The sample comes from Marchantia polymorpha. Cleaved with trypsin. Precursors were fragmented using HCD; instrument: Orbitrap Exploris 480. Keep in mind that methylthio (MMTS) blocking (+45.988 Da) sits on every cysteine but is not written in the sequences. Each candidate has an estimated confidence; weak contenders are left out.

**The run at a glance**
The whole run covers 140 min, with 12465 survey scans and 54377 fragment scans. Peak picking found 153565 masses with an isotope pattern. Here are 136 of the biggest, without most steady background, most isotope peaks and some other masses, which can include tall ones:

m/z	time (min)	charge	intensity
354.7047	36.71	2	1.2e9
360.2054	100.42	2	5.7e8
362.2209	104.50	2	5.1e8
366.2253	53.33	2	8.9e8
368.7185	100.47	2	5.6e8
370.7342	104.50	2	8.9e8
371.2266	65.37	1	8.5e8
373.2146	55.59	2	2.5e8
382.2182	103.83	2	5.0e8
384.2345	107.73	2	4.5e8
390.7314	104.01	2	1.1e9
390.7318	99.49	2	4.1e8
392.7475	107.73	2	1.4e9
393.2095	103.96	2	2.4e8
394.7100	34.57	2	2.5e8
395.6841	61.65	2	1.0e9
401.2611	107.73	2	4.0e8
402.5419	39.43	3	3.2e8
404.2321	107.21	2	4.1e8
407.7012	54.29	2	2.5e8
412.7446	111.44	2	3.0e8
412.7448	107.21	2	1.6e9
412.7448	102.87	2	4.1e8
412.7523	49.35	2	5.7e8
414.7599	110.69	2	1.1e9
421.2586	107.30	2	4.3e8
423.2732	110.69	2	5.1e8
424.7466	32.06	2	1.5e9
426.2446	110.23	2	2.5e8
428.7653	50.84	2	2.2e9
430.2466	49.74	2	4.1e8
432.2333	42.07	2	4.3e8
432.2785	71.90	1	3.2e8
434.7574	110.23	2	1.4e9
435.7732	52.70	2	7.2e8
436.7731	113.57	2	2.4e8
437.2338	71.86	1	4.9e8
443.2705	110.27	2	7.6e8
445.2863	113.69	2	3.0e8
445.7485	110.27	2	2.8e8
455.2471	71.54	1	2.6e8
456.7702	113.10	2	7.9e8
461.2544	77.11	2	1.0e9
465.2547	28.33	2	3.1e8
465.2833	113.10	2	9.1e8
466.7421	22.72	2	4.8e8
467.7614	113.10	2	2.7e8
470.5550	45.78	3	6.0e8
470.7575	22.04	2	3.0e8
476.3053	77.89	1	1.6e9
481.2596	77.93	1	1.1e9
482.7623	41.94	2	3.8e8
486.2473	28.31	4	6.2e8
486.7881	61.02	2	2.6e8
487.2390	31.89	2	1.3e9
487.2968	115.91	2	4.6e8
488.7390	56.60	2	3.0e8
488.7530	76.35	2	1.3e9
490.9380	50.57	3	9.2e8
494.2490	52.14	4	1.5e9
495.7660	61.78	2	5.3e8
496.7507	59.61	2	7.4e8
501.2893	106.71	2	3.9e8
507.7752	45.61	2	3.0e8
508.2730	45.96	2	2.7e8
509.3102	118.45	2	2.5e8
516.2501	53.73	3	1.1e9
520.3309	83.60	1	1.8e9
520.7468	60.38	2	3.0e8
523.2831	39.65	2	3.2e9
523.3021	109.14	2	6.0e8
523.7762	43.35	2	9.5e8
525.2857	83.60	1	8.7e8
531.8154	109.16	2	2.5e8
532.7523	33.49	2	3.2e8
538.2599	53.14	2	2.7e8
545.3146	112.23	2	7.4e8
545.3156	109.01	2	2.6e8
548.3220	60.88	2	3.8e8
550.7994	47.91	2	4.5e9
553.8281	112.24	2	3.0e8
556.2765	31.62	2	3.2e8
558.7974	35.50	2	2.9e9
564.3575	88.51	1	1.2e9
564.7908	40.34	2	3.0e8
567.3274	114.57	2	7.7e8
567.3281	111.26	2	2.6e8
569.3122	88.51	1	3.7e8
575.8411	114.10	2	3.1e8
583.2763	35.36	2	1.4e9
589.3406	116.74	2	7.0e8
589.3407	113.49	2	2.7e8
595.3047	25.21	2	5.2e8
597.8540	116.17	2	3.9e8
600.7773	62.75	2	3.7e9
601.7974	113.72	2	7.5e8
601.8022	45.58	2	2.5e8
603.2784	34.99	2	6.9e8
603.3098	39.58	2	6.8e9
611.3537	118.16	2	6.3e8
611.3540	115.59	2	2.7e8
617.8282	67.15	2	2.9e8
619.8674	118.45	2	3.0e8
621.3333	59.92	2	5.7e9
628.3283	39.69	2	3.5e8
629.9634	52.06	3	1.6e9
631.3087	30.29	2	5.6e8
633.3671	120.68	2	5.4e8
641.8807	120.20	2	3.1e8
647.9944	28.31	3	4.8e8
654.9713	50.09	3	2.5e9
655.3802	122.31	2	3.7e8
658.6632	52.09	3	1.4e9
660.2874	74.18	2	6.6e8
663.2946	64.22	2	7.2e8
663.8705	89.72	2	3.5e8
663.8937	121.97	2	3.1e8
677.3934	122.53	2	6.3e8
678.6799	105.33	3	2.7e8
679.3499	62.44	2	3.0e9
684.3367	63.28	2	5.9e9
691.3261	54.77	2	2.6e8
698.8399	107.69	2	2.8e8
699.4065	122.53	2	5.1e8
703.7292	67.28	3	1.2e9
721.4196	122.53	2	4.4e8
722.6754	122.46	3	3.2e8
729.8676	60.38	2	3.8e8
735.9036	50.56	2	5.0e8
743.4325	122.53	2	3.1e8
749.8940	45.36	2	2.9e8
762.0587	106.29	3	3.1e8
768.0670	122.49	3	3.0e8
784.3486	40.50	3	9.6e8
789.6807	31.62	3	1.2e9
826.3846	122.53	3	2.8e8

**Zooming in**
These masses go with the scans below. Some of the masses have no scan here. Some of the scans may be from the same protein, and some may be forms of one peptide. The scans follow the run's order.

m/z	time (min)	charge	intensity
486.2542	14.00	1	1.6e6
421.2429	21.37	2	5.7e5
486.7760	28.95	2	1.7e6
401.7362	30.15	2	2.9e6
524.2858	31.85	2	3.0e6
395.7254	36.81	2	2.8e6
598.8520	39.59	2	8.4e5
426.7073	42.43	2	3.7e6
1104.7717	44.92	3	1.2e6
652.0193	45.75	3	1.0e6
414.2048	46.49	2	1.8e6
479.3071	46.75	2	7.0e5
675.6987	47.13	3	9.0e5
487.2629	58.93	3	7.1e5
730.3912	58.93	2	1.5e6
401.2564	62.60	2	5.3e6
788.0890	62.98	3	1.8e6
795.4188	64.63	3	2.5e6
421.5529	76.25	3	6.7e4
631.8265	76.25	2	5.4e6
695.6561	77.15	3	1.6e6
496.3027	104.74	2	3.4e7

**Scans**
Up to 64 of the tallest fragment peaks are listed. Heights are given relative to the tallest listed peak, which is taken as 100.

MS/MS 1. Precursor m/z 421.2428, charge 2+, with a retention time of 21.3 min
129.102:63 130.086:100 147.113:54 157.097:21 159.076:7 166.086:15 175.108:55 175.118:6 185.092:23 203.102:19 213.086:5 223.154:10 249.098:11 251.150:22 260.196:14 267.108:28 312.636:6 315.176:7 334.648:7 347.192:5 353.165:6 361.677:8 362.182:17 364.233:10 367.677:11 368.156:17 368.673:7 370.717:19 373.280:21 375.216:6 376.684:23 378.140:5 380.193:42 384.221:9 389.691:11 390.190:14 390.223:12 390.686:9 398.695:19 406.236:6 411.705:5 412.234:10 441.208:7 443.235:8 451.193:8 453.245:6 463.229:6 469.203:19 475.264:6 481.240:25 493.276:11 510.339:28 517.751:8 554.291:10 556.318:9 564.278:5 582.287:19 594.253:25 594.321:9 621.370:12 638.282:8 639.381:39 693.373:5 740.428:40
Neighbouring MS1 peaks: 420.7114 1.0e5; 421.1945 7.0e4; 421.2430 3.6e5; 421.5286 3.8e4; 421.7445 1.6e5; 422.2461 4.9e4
Peptide: TTEHLLK (high)
From: CRAL-TRIO domain-containing protein (AXG93_725s1190, A0A176WE05)
Peaks accounted for:
129.102	y1-H2O+
130.086	y1-NH3+
147.113	y1+
175.108	a2+
185.092	b2-H2O+
203.102	b2+
223.154	int HL-CO
249.098	int EH-H2O
251.150	int HL
260.196	y2+
267.108	int EH
362.182	int EHL-H2O
364.233	int HLL
368.156	int TEH
370.717	y6++
373.280	y3+
380.193	int EHL
412.234	precursor-H2O++
441.208	a4+
451.193	b4-H2O+
469.203	b4+
481.240	int TEHL
493.276	int EHLL
510.339	y4+
554.291	a5+
564.278	b5-H2O+
582.287	b5+
621.370	y5-H2O+
639.381	y5+
740.428	y6+

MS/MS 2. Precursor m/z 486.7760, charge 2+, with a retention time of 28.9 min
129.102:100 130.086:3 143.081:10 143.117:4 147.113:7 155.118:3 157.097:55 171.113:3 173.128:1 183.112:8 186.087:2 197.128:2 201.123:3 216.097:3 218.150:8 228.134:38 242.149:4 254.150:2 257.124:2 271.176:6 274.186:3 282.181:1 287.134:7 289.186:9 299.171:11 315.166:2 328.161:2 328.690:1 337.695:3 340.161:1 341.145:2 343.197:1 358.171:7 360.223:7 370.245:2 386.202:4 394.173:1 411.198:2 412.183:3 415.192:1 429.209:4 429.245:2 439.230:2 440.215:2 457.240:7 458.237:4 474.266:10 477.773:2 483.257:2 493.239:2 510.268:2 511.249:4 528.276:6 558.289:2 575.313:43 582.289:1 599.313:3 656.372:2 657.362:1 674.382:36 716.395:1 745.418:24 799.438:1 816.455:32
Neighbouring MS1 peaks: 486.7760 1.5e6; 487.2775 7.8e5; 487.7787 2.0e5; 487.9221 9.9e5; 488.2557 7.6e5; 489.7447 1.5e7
Peptide: GVAAVTNAAAK (high)
From: CRAL-TRIO domain-containing protein (AXG93_725s1190, A0A176WE05)
Peaks accounted for:
129.102	a2+
130.086	y1-NH3+
143.081	int AA
143.117	int VA-CO
147.113	y1+
157.097	b2+
171.113	int VA
186.087	int NA
201.123	y2-NH3+
216.097	int TN
218.150	y2+
228.134	b3+
242.149	int VAA
257.124	int NAA
271.176	y3-H2O+
287.134	int TNA
289.186	y3+
299.171	b4+
315.166	int VTN
328.161	int NAAA
328.690	y7-H2O++
337.695	y7++
343.197	y4-NH3+
358.171	int TNAA
360.223	y4+
386.202	int AVTN
457.240	y5-NH3+
474.266	y5+
477.773	precursor-H2O++
558.289	y6-NH3+
575.313	y6+
656.372	y7-H2O+
674.382	y7+
745.418	y8+
816.455	y9+

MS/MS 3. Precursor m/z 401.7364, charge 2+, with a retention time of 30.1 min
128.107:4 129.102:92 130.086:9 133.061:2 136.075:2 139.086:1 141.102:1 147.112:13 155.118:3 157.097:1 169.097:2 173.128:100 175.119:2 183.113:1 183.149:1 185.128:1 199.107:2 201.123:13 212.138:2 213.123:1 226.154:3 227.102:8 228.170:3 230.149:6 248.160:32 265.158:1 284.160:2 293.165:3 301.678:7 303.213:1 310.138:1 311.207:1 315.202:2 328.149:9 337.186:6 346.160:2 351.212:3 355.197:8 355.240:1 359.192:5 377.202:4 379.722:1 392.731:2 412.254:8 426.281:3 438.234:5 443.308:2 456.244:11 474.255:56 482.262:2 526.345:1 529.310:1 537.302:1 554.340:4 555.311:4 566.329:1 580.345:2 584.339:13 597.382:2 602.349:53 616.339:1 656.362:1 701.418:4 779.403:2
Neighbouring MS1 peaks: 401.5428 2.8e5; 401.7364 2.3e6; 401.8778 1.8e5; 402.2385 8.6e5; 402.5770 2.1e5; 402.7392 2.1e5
Peptide: no reliable match

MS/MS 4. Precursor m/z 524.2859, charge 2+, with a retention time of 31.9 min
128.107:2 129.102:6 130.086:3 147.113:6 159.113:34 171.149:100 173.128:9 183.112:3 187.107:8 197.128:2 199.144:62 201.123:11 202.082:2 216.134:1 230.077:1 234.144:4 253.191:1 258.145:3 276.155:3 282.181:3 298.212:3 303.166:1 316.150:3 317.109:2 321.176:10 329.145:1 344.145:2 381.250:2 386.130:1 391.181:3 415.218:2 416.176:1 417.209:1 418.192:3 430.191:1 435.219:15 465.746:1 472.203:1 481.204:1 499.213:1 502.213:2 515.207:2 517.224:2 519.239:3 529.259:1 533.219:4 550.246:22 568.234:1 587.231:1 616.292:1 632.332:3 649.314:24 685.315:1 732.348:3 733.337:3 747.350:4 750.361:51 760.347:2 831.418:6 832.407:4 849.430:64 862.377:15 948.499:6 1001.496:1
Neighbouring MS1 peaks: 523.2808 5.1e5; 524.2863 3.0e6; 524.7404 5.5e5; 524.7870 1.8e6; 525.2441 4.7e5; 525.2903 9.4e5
Peptide: VVVTVDNSSK (high)
From: CRAL-TRIO domain-containing protein (AXG93_725s1190, A0A176WE05)
Peaks accounted for:
129.102	y1-H2O+
130.086	y1-NH3+
147.113	y1+
171.149	a2+
173.128	int VT-CO
183.112	int VT-H2O
199.144	b2+
201.123	int VT
202.082	int NS
216.134	y2-H2O+
230.077	int DN
234.144	y2+
298.212	b3+
303.166	y3-H2O+
316.150	int TVD
317.109	int DNS
321.176	y3+
329.145	int VDN
381.250	b4-H2O+
415.218	int VTVD
416.176	int VDNS
417.209	y4-H2O+
418.192	y4-NH3+
430.191	int TVDN
435.219	y4+
465.746	y9-H2O++
533.219	y5-NH3+
550.246	y5+
649.314	y6+
732.348	y7-H2O+
733.337	y7-NH3+
750.361	y7+
831.418	y8-H2O+
832.407	y8-NH3+
849.430	y8+
948.499	y9+
Likely interfering peptide: SVDDIQDEK, 2+, precursor 524.74. Ions: b2+ 187.107, y2+ 276.155, y3+ 391.181, y4+ 519.239, y6+ 747.350, y7+ 862.377

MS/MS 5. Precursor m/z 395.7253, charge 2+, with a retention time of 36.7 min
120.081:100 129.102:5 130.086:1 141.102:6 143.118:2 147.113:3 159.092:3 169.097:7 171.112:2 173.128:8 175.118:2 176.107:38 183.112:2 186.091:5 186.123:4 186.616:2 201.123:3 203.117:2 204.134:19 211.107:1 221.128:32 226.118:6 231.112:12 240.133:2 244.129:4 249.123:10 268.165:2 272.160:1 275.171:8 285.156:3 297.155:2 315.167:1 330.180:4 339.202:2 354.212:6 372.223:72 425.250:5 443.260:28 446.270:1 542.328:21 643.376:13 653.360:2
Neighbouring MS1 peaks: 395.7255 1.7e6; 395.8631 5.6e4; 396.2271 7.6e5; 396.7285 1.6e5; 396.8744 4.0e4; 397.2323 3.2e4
Peptide: FTVAPAGK (high)
From: CRAL-TRIO domain-containing protein (AXG93_725s1190, A0A176WE05)
Peaks accounted for:
120.081	imm. F
129.102	y1-H2O+
130.086	y1-NH3+
141.102	int AP-CO
143.118	int VA-CO
147.113	y1+
169.097	int AP
171.112	int VA
173.128	int TV-CO
183.112	int TV-H2O
186.123	y2-H2O+
186.616	y4++
201.123	int TV
204.134	y2+
221.128	a2+
226.118	int PAG
231.112	b2-H2O+
240.133	int APA
249.123	b2+
268.165	int VAP
272.160	int TVA
275.171	y3+
297.155	int APAG
330.180	b3-H2O+
339.202	int VAPA
354.212	y4-H2O+
372.223	y4+
443.260	y5+
542.328	y6+
643.376	y7+

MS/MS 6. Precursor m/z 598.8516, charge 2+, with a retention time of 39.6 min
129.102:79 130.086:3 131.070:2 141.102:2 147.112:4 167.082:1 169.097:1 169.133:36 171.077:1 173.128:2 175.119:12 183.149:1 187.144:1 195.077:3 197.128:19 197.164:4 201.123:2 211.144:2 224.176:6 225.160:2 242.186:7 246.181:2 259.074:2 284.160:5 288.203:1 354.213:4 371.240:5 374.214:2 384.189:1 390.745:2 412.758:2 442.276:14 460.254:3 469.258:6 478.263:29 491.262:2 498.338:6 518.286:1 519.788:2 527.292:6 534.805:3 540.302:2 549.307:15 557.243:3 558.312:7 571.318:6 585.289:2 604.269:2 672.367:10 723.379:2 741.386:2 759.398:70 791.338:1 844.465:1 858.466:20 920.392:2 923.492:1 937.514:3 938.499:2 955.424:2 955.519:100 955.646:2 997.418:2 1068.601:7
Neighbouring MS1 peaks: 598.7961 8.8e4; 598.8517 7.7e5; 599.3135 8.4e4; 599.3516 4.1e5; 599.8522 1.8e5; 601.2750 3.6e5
Peptide: KLPVSTEAPVR (high)
From: CRAL-TRIO domain-containing protein (AXG93_725s1190, A0A176WE05)
Peaks accounted for:
141.102	int AP-CO
169.097	int AP
169.133	int PV-CO
175.119	y1+
183.149	int LP-CO
197.128	int PV
211.144	int LP
224.176	b2-H2O+
225.160	b2-NH3+
242.186	b2+
284.160	int PVS
354.213	y3-NH3+
371.240	y3+
442.276	y4+
469.258	y9-H2O++
478.263	y9++
534.805	y10++
571.318	y5+
585.289	int PVSTEA
672.367	y6+
741.386	y7-H2O+
759.398	y7+
858.466	y8+
937.514	y9-H2O+
938.499	y9-NH3+
955.519	y9+
1068.601	y10+

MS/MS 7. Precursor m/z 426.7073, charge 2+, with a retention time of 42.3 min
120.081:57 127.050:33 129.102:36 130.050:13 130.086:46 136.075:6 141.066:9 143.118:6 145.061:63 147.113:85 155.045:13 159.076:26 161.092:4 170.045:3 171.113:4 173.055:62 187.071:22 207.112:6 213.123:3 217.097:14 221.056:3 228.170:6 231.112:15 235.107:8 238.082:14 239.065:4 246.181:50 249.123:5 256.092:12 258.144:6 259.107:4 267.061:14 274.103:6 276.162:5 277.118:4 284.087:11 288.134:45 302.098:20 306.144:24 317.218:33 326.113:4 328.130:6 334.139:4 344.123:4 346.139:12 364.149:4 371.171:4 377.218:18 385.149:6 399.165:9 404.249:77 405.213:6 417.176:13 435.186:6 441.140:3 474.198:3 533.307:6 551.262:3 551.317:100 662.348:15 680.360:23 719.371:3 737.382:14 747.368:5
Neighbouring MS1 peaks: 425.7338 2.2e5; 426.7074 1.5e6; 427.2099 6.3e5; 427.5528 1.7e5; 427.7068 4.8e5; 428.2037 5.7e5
Peptide: DGEFSAVK (high)
From: CRAL-TRIO domain-containing protein (AXG93_725s1190, A0A176WE05)
Peaks accounted for:
120.081	imm. F
129.102	y1-H2O+
130.086	y1-NH3+
141.066	int SA-H2O
143.118	int AV-CO
145.061	a2+
147.113	y1+
155.045	b2-H2O+
159.076	int SA
171.113	int AV
173.055	b2+
187.071	int GE
207.112	int FS-CO
217.097	int FS-H2O
228.170	y2-H2O+
235.107	int FS
246.181	y2+
249.123	int EF-CO
258.144	int SAV
259.107	int EF-H2O
274.103	a3+
276.162	y5++
277.118	int EF
284.087	b3-H2O+
288.134	int FSA-H2O
302.098	b3+
306.144	int FSA
317.218	y3+
334.139	int GEF
346.139	int EFS-H2O
364.149	int EFS
404.249	y4+
405.213	int FSAV
435.186	int EFSA
533.307	y5-H2O+
551.317	y5+
662.348	y6-H2O+
680.360	y6+
719.371	y7-H2O+
737.382	y7+

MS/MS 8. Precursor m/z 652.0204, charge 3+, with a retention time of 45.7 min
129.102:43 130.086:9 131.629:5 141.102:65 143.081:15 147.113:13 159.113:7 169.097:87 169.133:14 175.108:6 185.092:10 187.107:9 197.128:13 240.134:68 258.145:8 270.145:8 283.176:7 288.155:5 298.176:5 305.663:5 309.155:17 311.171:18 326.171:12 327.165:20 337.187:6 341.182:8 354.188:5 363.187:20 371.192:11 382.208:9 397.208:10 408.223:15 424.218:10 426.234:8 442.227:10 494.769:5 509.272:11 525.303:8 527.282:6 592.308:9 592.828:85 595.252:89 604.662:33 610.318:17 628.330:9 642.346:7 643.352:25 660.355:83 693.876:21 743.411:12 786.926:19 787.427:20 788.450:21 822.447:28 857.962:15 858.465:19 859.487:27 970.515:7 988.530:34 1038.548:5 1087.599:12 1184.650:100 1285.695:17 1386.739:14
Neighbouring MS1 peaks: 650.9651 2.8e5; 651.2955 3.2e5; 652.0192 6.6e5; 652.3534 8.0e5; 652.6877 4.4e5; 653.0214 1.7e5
Peptide: AAPAASVTTPVEAKPTVSEK (high)
From: CRAL-TRIO domain-containing protein (AXG93_725s1190, A0A176WE05)
Peaks accounted for:
129.102	y1-H2O+
130.086	y1-NH3+
141.102	int AP-CO
143.081	b2+
147.113	y1+
159.113	int SV-CO
169.097	int AP
169.133	int PV-CO
187.107	int SV
197.128	int PV
240.134	b3+
258.145	y2-H2O+
270.145	int SVT-H2O
283.176	a4+
288.155	int SVT
298.176	int TPV
311.171	b4+
326.171	int PVE
327.165	int PAAS
363.187	y3+
382.208	b5+
397.208	int PVEA
426.234	int EAKP
494.769	y9++
525.303	int PVEAK
527.282	int PAASVT
592.828	y11++
604.662	y18+++
642.346	y6-H2O+
643.352	y12++
660.355	y6+
693.876	y13++
743.411	y14++
786.926	y15++
787.427	b17-H2O++
788.450	y7+
822.447	y16++
857.962	y17++
858.465	y17++ iso1
859.487	y8+
970.515	y9-H2O+
988.530	y9+
1087.599	y10+
1184.650	y11+
1285.695	y12+
1386.739	y13+

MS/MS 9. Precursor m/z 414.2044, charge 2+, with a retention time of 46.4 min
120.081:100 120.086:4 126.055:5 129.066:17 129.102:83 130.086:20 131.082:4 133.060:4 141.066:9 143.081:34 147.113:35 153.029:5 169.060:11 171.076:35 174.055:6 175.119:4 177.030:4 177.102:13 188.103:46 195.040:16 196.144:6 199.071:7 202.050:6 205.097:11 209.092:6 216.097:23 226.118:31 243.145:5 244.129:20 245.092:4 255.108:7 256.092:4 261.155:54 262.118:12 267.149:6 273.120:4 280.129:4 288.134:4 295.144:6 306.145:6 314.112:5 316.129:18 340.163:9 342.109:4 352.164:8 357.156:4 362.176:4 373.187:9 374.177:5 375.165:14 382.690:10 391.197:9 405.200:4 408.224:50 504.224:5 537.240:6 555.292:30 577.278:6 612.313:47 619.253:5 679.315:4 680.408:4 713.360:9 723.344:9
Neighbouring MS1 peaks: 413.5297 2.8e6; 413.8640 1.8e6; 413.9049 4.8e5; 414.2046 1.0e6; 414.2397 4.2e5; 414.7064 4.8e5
Peptide: NTGFFNK (high)
From: CRAL-TRIO domain-containing protein (AXG93_725s1190, A0A176WE05)
Peaks accounted for:
120.081	imm. F
129.102	y1-H2O+
130.086	y1-NH3+
147.113	y1+
177.102	int GF-CO
188.103	a2+
199.071	b2-NH3+
205.097	int GF
216.097	b2+
243.145	y2-H2O+
244.129	y2-NH3+
255.108	b3-H2O+
256.092	b3-NH3+
261.155	y2+
262.118	int FN
267.149	int FF-CO
273.120	b3+
288.134	int TGF-H2O
295.144	int FF
306.145	int TGF
352.164	int GFF
391.197	y3-NH3+
405.200	precursor-H2O++
408.224	y3+
555.292	y4+
612.313	y5+
713.360	y6+

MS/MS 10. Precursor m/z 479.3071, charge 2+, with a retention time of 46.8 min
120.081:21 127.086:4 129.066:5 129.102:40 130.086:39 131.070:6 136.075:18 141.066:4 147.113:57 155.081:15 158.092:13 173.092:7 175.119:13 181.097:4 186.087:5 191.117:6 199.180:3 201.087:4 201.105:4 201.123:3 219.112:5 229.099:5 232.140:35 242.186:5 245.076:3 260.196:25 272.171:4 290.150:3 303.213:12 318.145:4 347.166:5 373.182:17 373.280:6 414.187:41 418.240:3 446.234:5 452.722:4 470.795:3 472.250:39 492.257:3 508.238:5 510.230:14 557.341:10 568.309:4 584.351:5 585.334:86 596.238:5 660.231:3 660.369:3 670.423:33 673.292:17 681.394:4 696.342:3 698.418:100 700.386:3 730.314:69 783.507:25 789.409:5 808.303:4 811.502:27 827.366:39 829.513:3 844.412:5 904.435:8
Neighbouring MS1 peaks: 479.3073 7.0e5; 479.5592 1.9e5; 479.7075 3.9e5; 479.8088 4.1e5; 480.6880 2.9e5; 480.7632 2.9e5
Peptide: RTDVILLK (high)
From: CRAL-TRIO domain-containing protein (AXG93_725s1190, A0A176WE05)
Peaks accounted for:
129.102	y1-H2O+
130.086	y1-NH3+
147.113	y1+
242.186	y2-H2O+
260.196	y2+
373.182	b3+
373.280	y3+
470.795	precursor-NH3++
472.250	b4+
557.341	a5+
568.309	b5-NH3+
585.334	b5+
670.423	a6+
681.394	b6-NH3+
698.418	b6+
783.507	a7+
811.502	b7+
Likely interfering peptide: MPGYYDGR, 2+, precursor 479.71. Ions: y1+ 175.119, b2+ 229.099, y2+ 232.140, y3+ 347.166, y4+ 510.230, y5+ 673.292, y6+ 730.314, y7+ 827.366

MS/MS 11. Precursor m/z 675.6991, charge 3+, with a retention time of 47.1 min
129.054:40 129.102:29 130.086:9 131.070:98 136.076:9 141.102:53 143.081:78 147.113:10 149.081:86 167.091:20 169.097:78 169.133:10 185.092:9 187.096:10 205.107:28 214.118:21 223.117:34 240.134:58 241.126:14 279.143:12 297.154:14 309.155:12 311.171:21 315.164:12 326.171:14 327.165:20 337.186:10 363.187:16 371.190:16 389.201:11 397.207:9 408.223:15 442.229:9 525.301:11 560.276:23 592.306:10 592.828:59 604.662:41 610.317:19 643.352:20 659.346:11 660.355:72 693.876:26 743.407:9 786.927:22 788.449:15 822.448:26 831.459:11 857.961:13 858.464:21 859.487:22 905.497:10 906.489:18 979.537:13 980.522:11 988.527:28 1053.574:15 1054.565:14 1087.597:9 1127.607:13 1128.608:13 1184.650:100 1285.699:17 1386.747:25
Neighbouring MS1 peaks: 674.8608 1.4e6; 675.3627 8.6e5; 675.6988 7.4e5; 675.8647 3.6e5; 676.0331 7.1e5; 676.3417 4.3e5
Against scan 8, this peptide measures about 71.04 Da heavier. Shared peaks include scan 8's y12++, y13+, y13++, y14++, y15++, y16++, y17++ and y18+++. Shifted by that mass: scan 8's b3+ to 311.171 (b4+ here).
Peptide: AAAPAASVTTPVEAKPTVSEK (high)
From: CRAL-TRIO domain-containing protein (AXG93_725s1190, A0A176WE05)
Peaks accounted for:
129.102	y1-H2O+
130.086	y1-NH3+
141.102	int AP-CO
143.081	b2+
147.113	y1+
169.097	int AP
214.118	b3+
223.117	y4-NH3++
240.134	int AAP
311.171	b4+
326.171	int PVE
327.165	int PAAS
363.187	y3+
389.201	int SVTT
397.207	int PVEA
525.301	int PVEAK
592.828	y11++
604.662	y18+++
643.352	y12++
660.355	y6+
693.876	y13++
743.407	y14++
786.927	y15++
788.449	y7+
822.448	y16++
857.961	y17++
858.464	y17++ iso1
859.487	y8+
906.489	y18++
988.527	y9+
1087.597	y10+
1184.650	y11+
1285.699	y12+
1386.747	y13+

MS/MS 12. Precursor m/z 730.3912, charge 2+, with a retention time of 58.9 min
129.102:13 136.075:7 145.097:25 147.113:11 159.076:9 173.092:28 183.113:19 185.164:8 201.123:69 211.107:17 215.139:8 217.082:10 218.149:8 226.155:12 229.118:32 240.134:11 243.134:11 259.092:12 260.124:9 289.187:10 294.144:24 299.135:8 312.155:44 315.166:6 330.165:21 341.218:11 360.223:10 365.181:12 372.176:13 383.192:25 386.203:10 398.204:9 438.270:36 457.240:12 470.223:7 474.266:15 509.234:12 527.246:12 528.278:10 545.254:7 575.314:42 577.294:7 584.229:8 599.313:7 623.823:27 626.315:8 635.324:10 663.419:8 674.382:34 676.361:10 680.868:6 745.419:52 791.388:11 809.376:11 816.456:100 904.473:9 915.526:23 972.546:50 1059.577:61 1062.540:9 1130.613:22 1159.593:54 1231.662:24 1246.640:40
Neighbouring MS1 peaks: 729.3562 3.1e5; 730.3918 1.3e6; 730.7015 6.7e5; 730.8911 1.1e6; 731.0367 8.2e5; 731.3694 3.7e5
Relative to scan 2, the neutral mass is about 487.23 Da heavier. Shared peaks include scan 2's y2+, y3+, y4+, y5+, y6+, y7+, y8+ and y9+.
Peptide: EVTASGVAAVTNAAAK (high)
From: CRAL-TRIO domain-containing protein (AXG93_725s1190, A0A176WE05)
Peaks accounted for:
129.102	y1-H2O+
145.097	int TA-CO
147.113	y1+
173.092	int TA
201.123	a2+
211.107	b2-H2O+
218.149	y2+
229.118	b2+
260.124	int TAS
289.187	y3+
312.155	b3-H2O+
315.166	int VTN
330.165	b3+
360.223	y4+
383.192	b4-H2O+
386.203	int AVTN
457.240	y5-NH3+
470.223	b5-H2O+
474.266	y5+
527.246	b6-H2O+
545.254	b6+
575.314	y6+
626.315	b7-H2O+
674.382	y7+
745.419	y8+
816.456	y9+
915.526	y10+
972.546	y11+
1059.577	y12+
1130.613	y13+
1231.662	y14+
Likely interfering peptide: ASVSEIEEVPDEAGNPKPPPK, 3+, precursor 730.70. Ions: b2+ 159.076, y3+ 341.218, y4+ 438.270, y6+ 663.419, y12+ 1246.640

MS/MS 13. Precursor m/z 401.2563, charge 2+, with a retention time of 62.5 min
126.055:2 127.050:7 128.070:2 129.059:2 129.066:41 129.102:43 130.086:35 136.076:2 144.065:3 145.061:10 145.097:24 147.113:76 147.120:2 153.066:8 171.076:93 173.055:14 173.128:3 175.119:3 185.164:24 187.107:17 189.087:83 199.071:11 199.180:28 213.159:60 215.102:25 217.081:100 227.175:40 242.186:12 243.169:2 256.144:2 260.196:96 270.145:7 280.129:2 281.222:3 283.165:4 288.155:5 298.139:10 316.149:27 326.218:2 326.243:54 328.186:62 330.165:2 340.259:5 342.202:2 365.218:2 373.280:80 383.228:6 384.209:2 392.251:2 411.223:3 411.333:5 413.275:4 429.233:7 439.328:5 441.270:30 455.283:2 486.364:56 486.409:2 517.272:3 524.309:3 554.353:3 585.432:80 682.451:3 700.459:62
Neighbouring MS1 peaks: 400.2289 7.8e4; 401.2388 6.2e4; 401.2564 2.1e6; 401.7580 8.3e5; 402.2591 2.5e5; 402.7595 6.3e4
Against scan 10, this peptide measures about 156.10 Da lighter. The peaks in common include scan 10's y1+, y2+ and y3+. Shifted by that mass: that scan's b3+ to 217.081 (b2+ here), b4+ to 316.149 (b3+ here), b5+ to 429.233 (b4+ here).
Peptide: TDVILLK (high)
From: CRAL-TRIO domain-containing protein (AXG93_725s1190, A0A176WE05)
Peaks accounted for:
129.102	y1-H2O+
130.086	y1-NH3+
147.113	y1+
185.164	int VI-CO
187.107	int DV-CO
189.087	a2+
199.071	b2-H2O+
199.180	int IL-CO
213.159	int VI
215.102	int DV
217.081	b2+
227.175	int IL
242.186	y2-H2O+
243.169	y2-NH3+
260.196	y2+
288.155	a3+
298.139	b3-H2O+
316.149	b3+
326.243	int VIL
328.186	int DVI
340.259	int ILL
373.280	y3+
392.251	precursor-H2O++
411.223	b4-H2O+
429.233	b4+
439.328	int VILL
441.270	int DVIL
486.364	y4+
524.309	b5-H2O+
585.432	y5+
682.451	y6-H2O+
700.459	y6+

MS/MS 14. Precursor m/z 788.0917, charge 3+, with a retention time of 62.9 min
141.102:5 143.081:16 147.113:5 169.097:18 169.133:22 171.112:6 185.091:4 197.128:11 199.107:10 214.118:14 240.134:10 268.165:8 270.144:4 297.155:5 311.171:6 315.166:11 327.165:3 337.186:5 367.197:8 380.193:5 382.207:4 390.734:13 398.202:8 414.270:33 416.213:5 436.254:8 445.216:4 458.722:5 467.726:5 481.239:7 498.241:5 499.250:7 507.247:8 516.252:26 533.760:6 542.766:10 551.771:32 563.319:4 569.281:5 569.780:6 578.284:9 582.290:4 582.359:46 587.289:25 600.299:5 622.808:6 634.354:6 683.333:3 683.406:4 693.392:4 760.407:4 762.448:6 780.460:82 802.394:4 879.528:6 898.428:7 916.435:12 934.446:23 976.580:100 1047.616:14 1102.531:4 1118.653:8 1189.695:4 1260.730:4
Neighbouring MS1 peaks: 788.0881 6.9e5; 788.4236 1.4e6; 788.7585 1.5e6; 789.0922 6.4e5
Peptide: AAATTTTTTNPAAAAAPVPTPAPAVK (high)
From: CRAL-TRIO domain-containing protein (AXG93_725s1190, A0A176WE05)
Peaks accounted for:
141.102	int PA-CO
143.081	b2+
147.113	y1+
169.097	int PA
169.133	int PV-CO
171.112	int AV
197.128	int PV
199.107	int PT
214.118	b3+
240.134	int PAA
268.165	int APV
270.144	int TPA
297.155	b4-H2O+
311.171	int PAAA
315.166	b4+
337.186	int PAPA
367.197	int PTPA
382.207	int PAAAA
390.734	y8++
398.202	b5-H2O+
414.270	y4+
416.213	b5+
436.254	int PAPAV
499.250	b6-H2O+
563.319	int PVPTPA
582.359	y6+
600.299	b7-H2O+
683.406	y7+
762.448	y8-H2O+
780.460	y8+
802.394	b9-H2O+
879.528	y9+
916.435	b10-H2O+
934.446	b10+
976.580	y10+
1047.616	y11+
1102.531	b12+
1118.653	y12+
1189.695	y13+
1260.730	y14+

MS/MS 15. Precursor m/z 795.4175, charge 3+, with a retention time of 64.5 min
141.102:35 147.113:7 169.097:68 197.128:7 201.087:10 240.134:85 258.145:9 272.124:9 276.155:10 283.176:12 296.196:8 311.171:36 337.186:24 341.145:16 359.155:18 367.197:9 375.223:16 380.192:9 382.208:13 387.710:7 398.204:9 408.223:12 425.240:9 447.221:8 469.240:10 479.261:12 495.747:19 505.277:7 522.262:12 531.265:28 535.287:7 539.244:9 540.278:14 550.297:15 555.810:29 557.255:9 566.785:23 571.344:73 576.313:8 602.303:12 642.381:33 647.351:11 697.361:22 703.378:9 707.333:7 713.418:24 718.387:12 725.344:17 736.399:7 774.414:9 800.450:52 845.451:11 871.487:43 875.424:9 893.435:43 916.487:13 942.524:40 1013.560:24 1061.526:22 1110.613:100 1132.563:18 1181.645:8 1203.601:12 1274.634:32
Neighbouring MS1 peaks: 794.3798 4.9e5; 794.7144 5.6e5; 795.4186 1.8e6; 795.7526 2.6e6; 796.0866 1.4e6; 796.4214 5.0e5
Peptide: EAASPTPAPAPAAAAPAAASAAPVVEK (high)
From: CRAL-TRIO domain-containing protein (AXG93_725s1190, A0A176WE05)
Peaks accounted for:
141.102	int PA-CO
147.113	y1+
169.097	int PA
197.128	int PV
201.087	b2+
240.134	int APA
258.145	y2-H2O+
272.124	b3+
276.155	y2+
296.196	int PVV
311.171	int APAA
337.186	int PAPA
341.145	b4-H2O+
359.155	b4+
367.197	int PTPA
375.223	y3+
382.208	int PAAAA
398.204	int PAAAS
408.223	int PAPAA
425.240	int PVVE
469.240	int PAAASA
479.261	int PAPAAA
505.277	int PAPAPA
535.287	int PTPAPA
539.244	b6-H2O+
555.810	y12++
557.255	b6+
571.344	y5+
642.381	y6+
707.333	b8-H2O+
713.418	y7+
725.344	b8+
800.450	y8+
871.487	y9+
875.424	b10-H2O+
893.435	b10+
942.524	y10+
1013.560	y11+
1061.526	b12+
1110.613	y12+
1132.563	b13+
1181.645	y13+
1203.601	b14+
1274.634	b15+

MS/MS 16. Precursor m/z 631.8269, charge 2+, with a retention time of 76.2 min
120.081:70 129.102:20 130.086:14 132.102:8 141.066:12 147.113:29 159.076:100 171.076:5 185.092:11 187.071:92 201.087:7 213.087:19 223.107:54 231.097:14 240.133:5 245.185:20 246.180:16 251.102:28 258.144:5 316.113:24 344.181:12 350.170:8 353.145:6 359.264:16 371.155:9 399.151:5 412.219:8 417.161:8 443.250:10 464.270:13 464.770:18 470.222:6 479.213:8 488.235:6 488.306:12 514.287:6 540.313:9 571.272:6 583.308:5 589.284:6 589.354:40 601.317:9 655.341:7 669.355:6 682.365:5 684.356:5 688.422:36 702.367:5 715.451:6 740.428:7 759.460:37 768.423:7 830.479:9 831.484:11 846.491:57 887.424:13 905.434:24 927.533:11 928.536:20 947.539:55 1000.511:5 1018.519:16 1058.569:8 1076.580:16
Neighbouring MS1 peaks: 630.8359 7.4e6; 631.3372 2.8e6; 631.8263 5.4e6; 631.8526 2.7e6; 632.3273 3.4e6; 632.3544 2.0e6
Peptide: DAETSAVTELVK (high)
From: CRAL-TRIO domain-containing protein (AXG93_725s1190, A0A176WE05)
Peaks accounted for:
129.102	y1-H2O+
130.086	y1-NH3+
147.113	y1+
159.076	a2+
187.071	b2+
201.087	int AE
213.087	int ET-H2O
231.097	int ET
240.133	int SAV-H2O
246.180	y2+
258.144	int SAV
316.113	b3+
344.181	int TEL
359.264	y3+
399.151	b4-H2O+
417.161	b4+
443.250	int VTEL
488.306	y4+
589.354	y5+
688.422	y6+
759.460	y7+
846.491	y8+
947.539	y9+
1058.569	y10-H2O+
1076.580	y10+

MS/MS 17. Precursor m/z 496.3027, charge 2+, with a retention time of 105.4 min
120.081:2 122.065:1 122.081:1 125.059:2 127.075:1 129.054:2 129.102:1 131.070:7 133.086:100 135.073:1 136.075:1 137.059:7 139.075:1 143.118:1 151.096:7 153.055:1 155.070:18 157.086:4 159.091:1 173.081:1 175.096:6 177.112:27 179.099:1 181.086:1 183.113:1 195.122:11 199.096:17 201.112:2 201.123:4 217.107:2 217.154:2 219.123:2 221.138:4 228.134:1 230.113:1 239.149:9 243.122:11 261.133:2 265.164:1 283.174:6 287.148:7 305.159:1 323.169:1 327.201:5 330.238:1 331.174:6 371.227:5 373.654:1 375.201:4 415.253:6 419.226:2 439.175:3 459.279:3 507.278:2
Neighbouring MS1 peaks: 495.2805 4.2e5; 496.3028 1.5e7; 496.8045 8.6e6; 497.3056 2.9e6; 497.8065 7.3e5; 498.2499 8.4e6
Peptide: none found

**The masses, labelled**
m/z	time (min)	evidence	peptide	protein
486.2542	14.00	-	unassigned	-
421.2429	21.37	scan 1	TTEHLLK	CRAL-TRIO domain-containing protein (A0A176WE05)
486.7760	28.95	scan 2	GVAAVTNAAAK	CRAL-TRIO domain-containing protein (A0A176WE05)
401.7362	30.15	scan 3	unassigned	-
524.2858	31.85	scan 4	VVVTVDNSSK	CRAL-TRIO domain-containing protein (A0A176WE05)
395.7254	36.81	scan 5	FTVAPAGK	CRAL-TRIO domain-containing protein (A0A176WE05)
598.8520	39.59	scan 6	KLPVSTEAPVR	CRAL-TRIO domain-containing protein (A0A176WE05)
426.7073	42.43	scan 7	DGEFSAVK	CRAL-TRIO domain-containing protein (A0A176WE05)
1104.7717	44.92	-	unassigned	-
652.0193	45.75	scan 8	AAPAASVTTPVEAKPTVSEK	CRAL-TRIO domain-containing protein (A0A176WE05)
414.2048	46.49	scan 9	NTGFFNK	CRAL-TRIO domain-containing protein (A0A176WE05)
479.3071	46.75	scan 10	RTDVILLK	CRAL-TRIO domain-containing protein (A0A176WE05)
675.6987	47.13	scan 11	AAAPAASVTTPVEAKPTVSEK	CRAL-TRIO domain-containing protein (A0A176WE05)
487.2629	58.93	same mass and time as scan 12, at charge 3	EVTASGVAAVTNAAAK	CRAL-TRIO domain-containing protein (A0A176WE05)
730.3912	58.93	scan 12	EVTASGVAAVTNAAAK	CRAL-TRIO domain-containing protein (A0A176WE05)
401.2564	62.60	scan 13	TDVILLK	CRAL-TRIO domain-containing protein (A0A176WE05)
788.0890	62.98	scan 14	AAATTTTTTNPAAAAAPVPTPAPAVK	CRAL-TRIO domain-containing protein (A0A176WE05)
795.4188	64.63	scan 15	EAASPTPAPAPAAAAPAAASAAPVVEK	CRAL-TRIO domain-containing protein (A0A176WE05)
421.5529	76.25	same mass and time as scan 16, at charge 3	DAETSAVTELVK	CRAL-TRIO domain-containing protein (A0A176WE05)
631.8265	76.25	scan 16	DAETSAVTELVK	CRAL-TRIO domain-containing protein (A0A176WE05)
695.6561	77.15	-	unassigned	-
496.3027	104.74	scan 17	likely an ethoxylated polymer, in a series 44.026 Da apart in neutral mass	-

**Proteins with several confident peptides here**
- Scans 1, 2, 4, 5, 6, 7, 8, 9, 10, 11, 12, 13, 14, 15 and 16: 15 peptides of CRAL-TRIO domain-containing protein (AXG93_725s1190, A0A176WE05). These scans cover residues 48-73, 169-176, 184-195, 264-284, 309-324, 331-357, 443-450, 566-572, 625-639, 725-735 and 746-755 of its 769 residues.